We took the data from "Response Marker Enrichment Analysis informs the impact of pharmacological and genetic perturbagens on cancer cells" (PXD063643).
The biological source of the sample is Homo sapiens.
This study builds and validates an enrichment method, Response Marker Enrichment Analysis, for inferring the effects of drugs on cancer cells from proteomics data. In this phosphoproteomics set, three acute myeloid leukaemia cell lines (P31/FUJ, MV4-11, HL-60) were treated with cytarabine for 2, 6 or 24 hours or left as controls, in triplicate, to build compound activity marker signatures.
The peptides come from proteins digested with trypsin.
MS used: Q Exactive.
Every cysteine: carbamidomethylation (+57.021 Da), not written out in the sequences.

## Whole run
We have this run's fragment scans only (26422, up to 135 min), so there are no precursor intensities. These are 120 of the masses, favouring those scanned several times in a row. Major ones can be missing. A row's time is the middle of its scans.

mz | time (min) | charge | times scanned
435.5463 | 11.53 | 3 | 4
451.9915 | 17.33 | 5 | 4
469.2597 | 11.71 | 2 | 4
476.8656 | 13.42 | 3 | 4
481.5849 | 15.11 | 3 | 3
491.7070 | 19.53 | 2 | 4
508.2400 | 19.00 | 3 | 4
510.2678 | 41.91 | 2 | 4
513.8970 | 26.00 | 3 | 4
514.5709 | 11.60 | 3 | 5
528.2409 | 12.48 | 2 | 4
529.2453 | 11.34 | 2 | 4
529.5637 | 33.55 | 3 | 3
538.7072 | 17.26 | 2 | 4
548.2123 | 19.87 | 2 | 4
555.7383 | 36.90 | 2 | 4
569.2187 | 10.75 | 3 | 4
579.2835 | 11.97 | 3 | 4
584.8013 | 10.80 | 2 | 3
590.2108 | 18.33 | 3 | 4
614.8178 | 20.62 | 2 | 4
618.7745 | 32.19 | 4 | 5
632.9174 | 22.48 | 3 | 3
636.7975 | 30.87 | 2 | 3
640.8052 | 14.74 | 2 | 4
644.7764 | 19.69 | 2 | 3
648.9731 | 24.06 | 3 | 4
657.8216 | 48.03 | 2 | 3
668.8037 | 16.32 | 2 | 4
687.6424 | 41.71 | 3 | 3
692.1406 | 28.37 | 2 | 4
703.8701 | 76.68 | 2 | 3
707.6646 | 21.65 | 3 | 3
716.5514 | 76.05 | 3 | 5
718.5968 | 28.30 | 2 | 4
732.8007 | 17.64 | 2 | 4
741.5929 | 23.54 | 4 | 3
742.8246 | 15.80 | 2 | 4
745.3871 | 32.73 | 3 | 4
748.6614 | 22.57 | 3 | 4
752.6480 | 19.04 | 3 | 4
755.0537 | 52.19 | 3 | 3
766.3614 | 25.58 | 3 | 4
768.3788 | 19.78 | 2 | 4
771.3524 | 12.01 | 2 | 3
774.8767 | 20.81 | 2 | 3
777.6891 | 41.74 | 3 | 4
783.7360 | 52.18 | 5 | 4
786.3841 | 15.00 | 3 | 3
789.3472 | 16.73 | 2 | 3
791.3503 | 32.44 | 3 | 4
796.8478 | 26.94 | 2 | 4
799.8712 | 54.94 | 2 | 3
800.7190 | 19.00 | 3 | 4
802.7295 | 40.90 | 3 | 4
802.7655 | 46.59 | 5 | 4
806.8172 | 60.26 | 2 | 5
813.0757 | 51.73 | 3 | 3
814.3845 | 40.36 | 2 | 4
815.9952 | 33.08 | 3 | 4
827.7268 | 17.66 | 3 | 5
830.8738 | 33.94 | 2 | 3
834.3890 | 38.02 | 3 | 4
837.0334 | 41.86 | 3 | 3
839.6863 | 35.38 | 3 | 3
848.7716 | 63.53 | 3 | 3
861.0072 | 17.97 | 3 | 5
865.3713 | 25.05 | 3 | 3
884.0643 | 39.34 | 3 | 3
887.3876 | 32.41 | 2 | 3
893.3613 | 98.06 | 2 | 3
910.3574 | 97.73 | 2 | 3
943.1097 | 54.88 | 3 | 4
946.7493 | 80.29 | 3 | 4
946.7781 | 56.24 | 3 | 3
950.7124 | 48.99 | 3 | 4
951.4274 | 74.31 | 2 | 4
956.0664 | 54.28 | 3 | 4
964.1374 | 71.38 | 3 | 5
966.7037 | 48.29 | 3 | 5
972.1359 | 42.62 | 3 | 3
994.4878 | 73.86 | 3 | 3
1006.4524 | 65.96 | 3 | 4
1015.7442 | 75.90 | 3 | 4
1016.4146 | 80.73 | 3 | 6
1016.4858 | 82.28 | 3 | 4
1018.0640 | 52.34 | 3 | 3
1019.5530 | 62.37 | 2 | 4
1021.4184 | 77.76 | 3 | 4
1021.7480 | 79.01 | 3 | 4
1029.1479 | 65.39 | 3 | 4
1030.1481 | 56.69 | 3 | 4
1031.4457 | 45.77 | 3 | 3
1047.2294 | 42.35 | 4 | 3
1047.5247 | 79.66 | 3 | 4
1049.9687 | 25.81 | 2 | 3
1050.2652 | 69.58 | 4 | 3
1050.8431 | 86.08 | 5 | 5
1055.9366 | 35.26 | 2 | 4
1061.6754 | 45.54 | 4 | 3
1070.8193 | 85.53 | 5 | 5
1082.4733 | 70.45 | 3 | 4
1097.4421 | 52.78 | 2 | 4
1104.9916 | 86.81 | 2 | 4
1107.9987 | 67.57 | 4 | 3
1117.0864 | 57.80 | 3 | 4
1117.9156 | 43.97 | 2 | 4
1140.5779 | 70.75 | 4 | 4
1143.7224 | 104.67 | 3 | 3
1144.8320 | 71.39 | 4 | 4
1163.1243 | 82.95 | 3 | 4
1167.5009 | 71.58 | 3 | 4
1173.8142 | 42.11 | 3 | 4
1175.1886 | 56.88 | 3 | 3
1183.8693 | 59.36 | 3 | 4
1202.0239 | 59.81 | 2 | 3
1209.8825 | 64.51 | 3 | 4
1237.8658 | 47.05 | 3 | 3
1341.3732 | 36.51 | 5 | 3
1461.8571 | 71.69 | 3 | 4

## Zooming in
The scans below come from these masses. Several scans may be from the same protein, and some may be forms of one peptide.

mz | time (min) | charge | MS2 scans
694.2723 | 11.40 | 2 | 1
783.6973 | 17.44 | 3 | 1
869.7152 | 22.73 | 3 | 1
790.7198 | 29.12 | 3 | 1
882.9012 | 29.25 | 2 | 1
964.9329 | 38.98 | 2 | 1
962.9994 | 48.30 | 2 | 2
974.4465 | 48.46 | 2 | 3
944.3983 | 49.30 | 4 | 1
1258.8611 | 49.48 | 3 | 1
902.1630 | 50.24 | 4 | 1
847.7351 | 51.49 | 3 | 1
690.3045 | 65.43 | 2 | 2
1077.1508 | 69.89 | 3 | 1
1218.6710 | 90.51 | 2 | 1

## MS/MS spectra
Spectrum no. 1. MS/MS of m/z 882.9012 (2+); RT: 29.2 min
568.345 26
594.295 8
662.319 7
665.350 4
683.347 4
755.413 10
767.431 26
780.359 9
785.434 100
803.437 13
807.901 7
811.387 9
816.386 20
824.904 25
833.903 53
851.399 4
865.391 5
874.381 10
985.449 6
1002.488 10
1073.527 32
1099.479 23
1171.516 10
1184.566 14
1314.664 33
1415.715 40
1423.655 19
Fragment annotation:
* 568.345 = y5
* 985.449 = y8
* 1171.516 = y10
* 594.295 = b5
* 780.359 = b7
* 1002.488 = y9-98
* 1073.527 = y10-98
* 1314.664 = y12-98
* 1415.715 = y13-98
* 1099.479 = b10-98
* 1423.655 = b13-98
* 833.903 = precursor-98(2+)
* 874.381 = precursor-17(2+)
Interpretation: NHTLQADSYS[Phospho]PNLPK
Estimated confidence: 85%
Next best: NHTLQADS[Phospho]YSPNLPK (15%)
Localization is not certain.
From: Tyrosine-protein phosphatase non-receptor type 22 (PTPN22, Q9Y2R2)

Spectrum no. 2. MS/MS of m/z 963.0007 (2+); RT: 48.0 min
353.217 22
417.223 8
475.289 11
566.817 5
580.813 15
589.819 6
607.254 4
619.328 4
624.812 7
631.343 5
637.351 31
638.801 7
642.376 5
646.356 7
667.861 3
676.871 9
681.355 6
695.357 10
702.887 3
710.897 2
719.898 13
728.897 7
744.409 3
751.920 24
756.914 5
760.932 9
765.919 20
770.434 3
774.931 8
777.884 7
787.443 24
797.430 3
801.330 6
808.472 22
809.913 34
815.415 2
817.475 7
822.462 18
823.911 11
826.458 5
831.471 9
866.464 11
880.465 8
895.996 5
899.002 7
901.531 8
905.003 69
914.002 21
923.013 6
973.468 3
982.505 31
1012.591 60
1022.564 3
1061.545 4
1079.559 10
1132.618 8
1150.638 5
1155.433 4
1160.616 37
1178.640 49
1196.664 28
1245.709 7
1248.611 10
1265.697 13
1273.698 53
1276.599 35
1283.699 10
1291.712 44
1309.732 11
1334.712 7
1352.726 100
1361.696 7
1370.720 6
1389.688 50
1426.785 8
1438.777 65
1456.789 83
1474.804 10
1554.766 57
Fragment annotation:
* 475.289 = y4
* 1554.766 = y13
* 777.884 = y13(2+)
* 631.343 = b6
* 787.443 = b7
* 1012.591 = b9
* 1196.664 = b11
* 1283.699 = b12
* 823.911 = b15(2+)
* 880.465 = b16(2+)
* 815.415 = y8-98
* 1456.789 = y13-98
* 728.897 = y13-98(2+)
* 353.217 = b4-18
* 1265.697 = b12-18
* 1352.726 = b13-98
* 676.871 = b13-98(2+)
* 774.931 = b15-98(2+)
* 831.471 = b16-98(2+)
* 914.002 = precursor-98(2+)
* 417.223 = int(PYR)
Interpretation: GVTIPYRPKPSSS[Phospho]PVIF
Estimated confidence: 95%
From: Poly(rC)-binding protein 2 (PCBP2, Q15366)

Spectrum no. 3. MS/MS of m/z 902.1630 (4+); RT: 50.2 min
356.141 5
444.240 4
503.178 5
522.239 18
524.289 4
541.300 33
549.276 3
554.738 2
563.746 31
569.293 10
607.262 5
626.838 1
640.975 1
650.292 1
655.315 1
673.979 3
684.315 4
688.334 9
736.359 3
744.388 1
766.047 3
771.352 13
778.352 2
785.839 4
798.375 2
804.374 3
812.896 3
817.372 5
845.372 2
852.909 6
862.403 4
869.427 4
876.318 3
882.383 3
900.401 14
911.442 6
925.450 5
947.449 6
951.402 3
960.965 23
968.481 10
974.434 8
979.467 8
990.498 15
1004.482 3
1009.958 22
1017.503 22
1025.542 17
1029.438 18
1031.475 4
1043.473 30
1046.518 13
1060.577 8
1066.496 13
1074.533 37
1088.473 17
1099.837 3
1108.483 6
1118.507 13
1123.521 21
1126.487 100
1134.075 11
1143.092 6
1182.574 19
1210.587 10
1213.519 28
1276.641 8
Fragment annotation:
* 569.293 = y5
* 684.315 = y6
* 771.352 = y7
* 900.401 = y8
* 1029.438 = y9
* 1126.487 = y10
* 563.746 = y10(2+)
* 1213.519 = y11
* 607.262 = y11(2+)
* 1210.587 = y22(2+)
* 974.434 = b17(2+)
* 1009.958 = b18(2+)
* 1066.496 = b19(2+)
* 1123.521 = b20(2+)
* 798.375 = b21(3+)
* 882.383 = y8-18
* 1108.483 = y10-18
* 554.738 = y10-18(2+)
* 785.839 = y14-17(2+)
* 1088.473 = b10-98
* 812.896 = b15-98(2+)
* 925.450 = b17-98(2+)
* 960.965 = b18-98(2+)
* 1017.503 = b19-98(2+)
* 1074.533 = b20-98(2+)
Interpretation: LVDVS[Phospho]PDRGS[Phospho]PPSRVPQALNFSPEESDSTFSK
Estimated confidence: 90%
From: G2 and S phase-expressed protein 1 (GTSE1, Q9NYZ3)

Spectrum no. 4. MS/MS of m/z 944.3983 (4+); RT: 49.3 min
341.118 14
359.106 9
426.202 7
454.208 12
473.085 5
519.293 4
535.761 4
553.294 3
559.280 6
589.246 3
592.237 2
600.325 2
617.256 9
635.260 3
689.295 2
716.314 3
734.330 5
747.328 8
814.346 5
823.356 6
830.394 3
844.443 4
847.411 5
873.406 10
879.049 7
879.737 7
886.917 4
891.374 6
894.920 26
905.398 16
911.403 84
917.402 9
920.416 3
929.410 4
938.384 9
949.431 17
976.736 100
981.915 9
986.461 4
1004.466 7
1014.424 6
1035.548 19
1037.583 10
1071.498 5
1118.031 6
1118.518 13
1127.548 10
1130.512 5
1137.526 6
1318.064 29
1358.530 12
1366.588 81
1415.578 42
Fragment annotation:
* 747.328 = y5
* 1004.466 = y7
* 689.295 = y10(2+)
* 976.736 = y22(3+)
* 1014.424 = y23(3+)
* 635.260 = b5
* 734.330 = b6
* 847.411 = b7
* 986.461 = y7-18
* 1358.530 = y20-18(2+)
* 1415.578 = y22-98(2+)
* 617.256 = b5-18
* 716.314 = b6-18
* 830.394 = b7-17
Interpretation: ENDLYVLPPLQEEEKHS[Phospho]S[Phospho]EEEDEKEWQER
Estimated confidence: 60%
From: DNA excision repair protein ERCC-5 (ERCC5, P28715), if the peptide is right

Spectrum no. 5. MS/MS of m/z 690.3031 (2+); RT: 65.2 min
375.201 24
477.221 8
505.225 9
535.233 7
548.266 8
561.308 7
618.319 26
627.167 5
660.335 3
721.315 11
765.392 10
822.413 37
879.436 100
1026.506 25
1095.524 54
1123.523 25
Fragment annotation:
* 561.308 = y4
* 618.319 = y5
* 765.392 = y6
* 822.413 = y7
* 879.436 = y8
* 1026.506 = y9
* 1095.524 = y10-98
* 548.266 = y10-98(2+)
Interpretation: SVS[Phospho]FGGFGWIDK
Estimated confidence: 95%
From: Rap1 GTPase-activating protein 2 (RAP1GAP2, Q684P5)

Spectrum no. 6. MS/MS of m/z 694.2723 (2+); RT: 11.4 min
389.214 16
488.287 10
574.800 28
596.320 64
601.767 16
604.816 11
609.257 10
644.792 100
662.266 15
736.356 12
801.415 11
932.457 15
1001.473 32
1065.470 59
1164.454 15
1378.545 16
Fragment annotation:
* 389.214 = y4
* 488.287 = y5
* 736.356 = y7
* 801.415 = y8-64
* 932.457 = y9-64
* 1065.470 = y10-98
* 601.767 = y11-98(2+)
Interpretation: SHS[Phospho]METM[Oxidation]VGGQK
Estimated confidence: 80%
From: Rap1 GTPase-activating protein 2 (RAP1GAP2, Q684P5), if the peptide is right

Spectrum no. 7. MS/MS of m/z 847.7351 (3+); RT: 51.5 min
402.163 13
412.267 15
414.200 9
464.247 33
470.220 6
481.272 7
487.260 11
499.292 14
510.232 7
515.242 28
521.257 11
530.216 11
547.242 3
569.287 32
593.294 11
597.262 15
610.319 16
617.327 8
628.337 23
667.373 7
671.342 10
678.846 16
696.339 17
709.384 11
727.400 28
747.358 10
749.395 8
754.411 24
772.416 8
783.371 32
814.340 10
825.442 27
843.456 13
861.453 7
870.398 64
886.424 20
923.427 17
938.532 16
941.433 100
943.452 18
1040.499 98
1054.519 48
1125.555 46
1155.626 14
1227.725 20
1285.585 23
Fragment annotation:
* 510.232 = y4
* 597.262 = y5
* 696.339 = y6
* 783.371 = y7
* 870.398 = y8
* 941.433 = y9
* 1054.519 = y10
* 1125.555 = y11
* 1285.585 = y12
* 402.163 = b4
* 515.242 = b5
* 628.337 = b6
* 727.400 = b7
* 499.292 = y5-98
* 772.416 = y8-98
* 843.456 = y9-98
* 923.427 = y9-18
* 610.319 = b6-18
* 709.384 = b7-18
* 414.200 = int(DQGI)
Interpretation: TDQGILVTNQDACALASSVSS[Phospho]PVK
Estimated confidence: 98%
From: MAX gene-associated protein (MGA, Q8IWI9)

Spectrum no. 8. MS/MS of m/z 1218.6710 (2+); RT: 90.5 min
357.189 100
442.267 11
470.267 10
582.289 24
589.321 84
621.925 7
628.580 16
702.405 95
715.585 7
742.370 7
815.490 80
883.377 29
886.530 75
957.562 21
Fragment annotation:
* 589.321 = y6
* 702.405 = y7
* 815.490 = y8
* 886.530 = y9
Interpretation: LVTS[Phospho]PNFVVTQALVALLADKGAK isolated at M+1
Estimated confidence: 25%
Next best: LVTSPNFVVT[Phospho]QALVALLADKGAK isolated at M+1 (25%); LVT[Phospho]SPNFVVTQALVALLADKGAK isolated at M+1 (5%)
Localization is not certain.
From: Probable E3 ubiquitin-protein ligase HERC1 (HERC1, Q15751), if the peptide is right

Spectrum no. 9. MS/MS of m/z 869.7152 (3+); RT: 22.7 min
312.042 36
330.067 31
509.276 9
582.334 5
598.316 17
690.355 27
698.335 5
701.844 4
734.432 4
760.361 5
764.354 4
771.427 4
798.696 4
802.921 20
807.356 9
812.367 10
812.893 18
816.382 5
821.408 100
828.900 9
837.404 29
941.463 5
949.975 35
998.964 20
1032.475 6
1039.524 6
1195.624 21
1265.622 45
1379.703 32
Fragment annotation:
* 509.276 = y4
* 734.432 = y6
* 1195.624 = y10
* 598.316 = y10(2+)
* 1379.703 = y12
* 690.355 = y12(2+)
* 802.921 = y14(2+)
* 998.964 = y17(2+)
* 1265.622 = y11-17
* 949.975 = y17-98(2+)
Interpretation: DTLS[Phospho]NPQS[Phospho]PQPSPYNSPKPQHK
Estimated confidence: 55%
Next best: DT[Phospho]LSNPQS[Phospho]PQPSPYNSPKPQHK (35%)
Localization is not certain.
From: E3 ubiquitin-protein ligase NEDD4-like (NEDD4L, Q96PU5)

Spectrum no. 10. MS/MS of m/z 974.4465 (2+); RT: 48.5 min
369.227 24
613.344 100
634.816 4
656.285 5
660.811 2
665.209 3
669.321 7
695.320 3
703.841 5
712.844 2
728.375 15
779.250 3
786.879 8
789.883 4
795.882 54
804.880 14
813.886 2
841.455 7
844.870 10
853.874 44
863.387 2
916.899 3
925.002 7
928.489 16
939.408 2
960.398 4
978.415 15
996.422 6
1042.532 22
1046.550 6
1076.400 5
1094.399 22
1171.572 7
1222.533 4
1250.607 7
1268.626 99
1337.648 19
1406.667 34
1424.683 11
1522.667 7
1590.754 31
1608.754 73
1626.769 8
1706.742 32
Fragment annotation:
* 369.227 = y3
* 613.344 = y5
* 728.375 = y6
* 841.455 = y7
* 928.489 = y8
* 1042.532 = y9
* 1171.572 = y10
* 1268.626 = y11
* 634.816 = y11(2+)
* 1522.667 = y13
* 1706.742 = y15
* 853.874 = y15(2+)
* 1250.607 = y11-18
* 1337.648 = y12-98
* 669.321 = y12-98(2+)
* 1424.683 = y13-98
* 712.844 = y13-98(2+)
* 1608.754 = y15-98
* 804.880 = y15-98(2+)
* 844.870 = y15-18(2+)
* 656.285 = int(PENSLD)
Interpretation: LQPSSS[Phospho]PENSLDPFPPR
Estimated confidence: 99%
From: Ataxin-2-like protein (ATXN2L, Q8WWM7)

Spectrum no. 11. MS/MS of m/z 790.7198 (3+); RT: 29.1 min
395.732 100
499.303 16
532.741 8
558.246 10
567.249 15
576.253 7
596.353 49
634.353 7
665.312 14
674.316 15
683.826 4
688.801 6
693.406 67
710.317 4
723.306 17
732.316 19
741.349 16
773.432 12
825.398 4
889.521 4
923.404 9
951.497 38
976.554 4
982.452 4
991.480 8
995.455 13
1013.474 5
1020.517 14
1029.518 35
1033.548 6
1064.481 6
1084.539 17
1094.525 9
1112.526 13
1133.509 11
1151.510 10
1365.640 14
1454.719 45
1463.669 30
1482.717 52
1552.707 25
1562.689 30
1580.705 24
Fragment annotation:
* 499.303 = y5
* 596.353 = y6
* 693.406 = y7
* 395.732 = y8(2+)
* 889.521 = y9
* 976.554 = y10
* 951.497 = y19(2+)
* 923.404 = b8
* 1580.705 = b15
* 773.432 = y8-17
* 1029.518 = y21-98(2+)
* 688.801 = b13-18(2+)
* 732.316 = b14-18(2+)
* 1482.717 = b15-98
* 1562.689 = b15-18
* 1552.707 = a15
Interpretation: TLSS[Phospho]PSNRPSGETSVPPPPAVGR
Estimated confidence: 75%
Next best: TLS[Phospho]SPSNRPSGETSVPPPPAVGR (10%)
Localization is not certain.
From: Ataxin-2-like protein (ATXN2L, Q8WWM7)

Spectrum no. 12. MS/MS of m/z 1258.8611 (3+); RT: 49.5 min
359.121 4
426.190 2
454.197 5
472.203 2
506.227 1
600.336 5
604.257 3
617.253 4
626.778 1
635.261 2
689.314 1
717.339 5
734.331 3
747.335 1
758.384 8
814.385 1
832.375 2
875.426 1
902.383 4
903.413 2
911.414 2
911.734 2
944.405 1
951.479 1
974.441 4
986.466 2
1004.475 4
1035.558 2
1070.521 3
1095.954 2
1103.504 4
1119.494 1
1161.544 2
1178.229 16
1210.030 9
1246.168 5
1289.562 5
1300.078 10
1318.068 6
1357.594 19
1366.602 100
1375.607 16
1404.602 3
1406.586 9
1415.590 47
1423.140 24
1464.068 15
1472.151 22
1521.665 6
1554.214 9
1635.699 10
Fragment annotation:
* 747.335 = y5
* 875.426 = y6
* 1004.475 = y7
* 1119.494 = y8
* 359.121 = b3
* 472.203 = b4
* 635.261 = b5
* 734.331 = b6
* 986.466 = y7-18
* 1415.590 = y22-98(2+)
* 1472.151 = y23-98(2+)
* 1521.665 = y24-98(2+)
* 454.197 = b4-18
* 617.253 = b5-18
Interpretation: ENDLYVLPPLQEEEKHS[Phospho]S[Phospho]EEEDEKEWQER
Estimated confidence: 90%
From: DNA excision repair protein ERCC-5 (ERCC5, P28715)

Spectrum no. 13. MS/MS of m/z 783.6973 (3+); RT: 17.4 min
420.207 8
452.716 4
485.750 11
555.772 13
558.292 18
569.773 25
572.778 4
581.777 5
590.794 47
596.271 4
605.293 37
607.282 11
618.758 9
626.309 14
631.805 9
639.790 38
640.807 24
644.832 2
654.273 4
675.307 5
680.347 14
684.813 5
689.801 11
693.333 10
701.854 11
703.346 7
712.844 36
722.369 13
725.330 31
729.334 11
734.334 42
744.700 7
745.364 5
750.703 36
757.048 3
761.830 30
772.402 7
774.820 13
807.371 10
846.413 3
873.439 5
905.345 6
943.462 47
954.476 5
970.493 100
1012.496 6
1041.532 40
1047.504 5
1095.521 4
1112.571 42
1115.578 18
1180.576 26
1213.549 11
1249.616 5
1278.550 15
Fragment annotation: nothing assigned
Interpretation: no reliable match

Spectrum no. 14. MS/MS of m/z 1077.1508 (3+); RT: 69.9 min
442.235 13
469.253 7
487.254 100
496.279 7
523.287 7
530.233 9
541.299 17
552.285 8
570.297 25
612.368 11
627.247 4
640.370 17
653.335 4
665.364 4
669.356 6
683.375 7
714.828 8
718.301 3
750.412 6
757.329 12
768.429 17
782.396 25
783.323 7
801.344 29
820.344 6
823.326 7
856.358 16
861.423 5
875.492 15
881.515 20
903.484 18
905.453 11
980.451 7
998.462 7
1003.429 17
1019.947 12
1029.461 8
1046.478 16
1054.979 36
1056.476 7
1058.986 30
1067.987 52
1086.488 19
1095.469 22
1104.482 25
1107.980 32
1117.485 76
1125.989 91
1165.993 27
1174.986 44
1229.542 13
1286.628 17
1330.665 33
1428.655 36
Fragment annotation: nothing assigned
Interpretation: unassigned

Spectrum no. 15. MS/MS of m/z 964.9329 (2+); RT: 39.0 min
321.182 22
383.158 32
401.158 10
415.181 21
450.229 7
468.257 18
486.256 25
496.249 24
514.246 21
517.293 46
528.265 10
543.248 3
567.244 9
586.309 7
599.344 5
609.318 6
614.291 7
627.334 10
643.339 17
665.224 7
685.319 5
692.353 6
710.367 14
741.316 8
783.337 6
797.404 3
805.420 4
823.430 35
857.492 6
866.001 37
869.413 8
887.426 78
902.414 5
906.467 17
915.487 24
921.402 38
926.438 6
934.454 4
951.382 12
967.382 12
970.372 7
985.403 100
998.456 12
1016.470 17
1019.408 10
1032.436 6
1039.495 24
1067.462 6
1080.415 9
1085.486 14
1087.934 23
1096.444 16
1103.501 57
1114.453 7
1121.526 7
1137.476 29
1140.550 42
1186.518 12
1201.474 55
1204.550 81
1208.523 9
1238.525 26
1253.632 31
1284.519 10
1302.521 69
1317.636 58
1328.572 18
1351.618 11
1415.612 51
Fragment annotation:
* 517.293 = y5
* 741.316 = y7
* 985.403 = y9
* 1114.453 = y10
* 1201.474 = y11
* 1302.521 = y12
* 1415.612 = y13
* 514.246 = b5
* 627.334 = b6
* 586.309 = y6-98
* 643.339 = y7-98
* 887.426 = y9-98
* 921.402 = y9-64
* 967.382 = y9-18
* 1016.470 = y10-98
* 1096.444 = y10-18
* 1103.501 = y11-98
* 1137.476 = y11-64
* 1204.550 = y12-98
* 1238.525 = y12-64
* 1284.519 = y12-18
* 1317.636 = y13-98
* 1351.618 = y13-64
* 383.158 = b4-18
* 609.318 = b6-18
* 710.367 = b7-18
* 797.404 = b8-18
* 926.438 = b9-18
* 486.256 = a5
* 415.181 = int(TSEP)
Interpretation: EVDGLLTSEPM[Oxidation]GS[Phospho]PVSSK
Estimated confidence: 98%
From: Ataxin-2-like protein (ATXN2L, Q8WWM7)

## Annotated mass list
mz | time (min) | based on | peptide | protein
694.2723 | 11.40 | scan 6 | SHS[Phospho]METM[Oxidation]VGGQK (uncertain) | RAP1GAP2, if the peptide is right
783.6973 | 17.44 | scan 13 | unassigned | -
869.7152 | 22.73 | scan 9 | DTLS[Phospho]NPQS[Phospho]PQPSPYNSPKPQHK (site uncertain) | NEDD4L
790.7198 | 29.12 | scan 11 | TLSS[Phospho]PSNRPSGETSVPPPPAVGR (site uncertain) | ATXN2L
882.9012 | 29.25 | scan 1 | NHTLQADSYS[Phospho]PNLPK (site uncertain) | PTPN22
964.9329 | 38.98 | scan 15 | EVDGLLTSEPM[Oxidation]GS[Phospho]PVSSK | ATXN2L
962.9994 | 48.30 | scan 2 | GVTIPYRPKPSSS[Phospho]PVIF | PCBP2
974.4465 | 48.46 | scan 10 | LQPSSS[Phospho]PENSLDPFPPR | ATXN2L
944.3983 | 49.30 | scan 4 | ENDLYVLPPLQEEEKHS[Phospho]S[Phospho]EEEDEKEWQER (uncertain) | ERCC5, if the peptide is right
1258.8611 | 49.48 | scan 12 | ENDLYVLPPLQEEEKHS[Phospho]S[Phospho]EEEDEKEWQER | ERCC5
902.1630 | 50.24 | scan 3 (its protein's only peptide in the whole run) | LVDVS[Phospho]PDRGS[Phospho]PPSRVPQALNFSPEESDSTFSK | GTSE1 (rests on one peptide)
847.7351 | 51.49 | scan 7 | TDQGILVTNQDACALASSVSS[Phospho]PVK | MGA
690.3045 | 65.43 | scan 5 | SVS[Phospho]FGGFGWIDK | RAP1GAP2
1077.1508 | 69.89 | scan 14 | unassigned | -
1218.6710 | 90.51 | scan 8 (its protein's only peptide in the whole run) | LVTS[Phospho]PNFVVTQALVALLADKGAK isolated at M+1 (only a guess) | HERC1, if the peptide is right (rests on one peptide)

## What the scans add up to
- Scans 10, 11 and 15: 3 peptides of Ataxin-2-like protein (ATXN2L, Q8WWM7). These scans cover residues 421-443, 554-570 and 582-599 of its 1075 residues.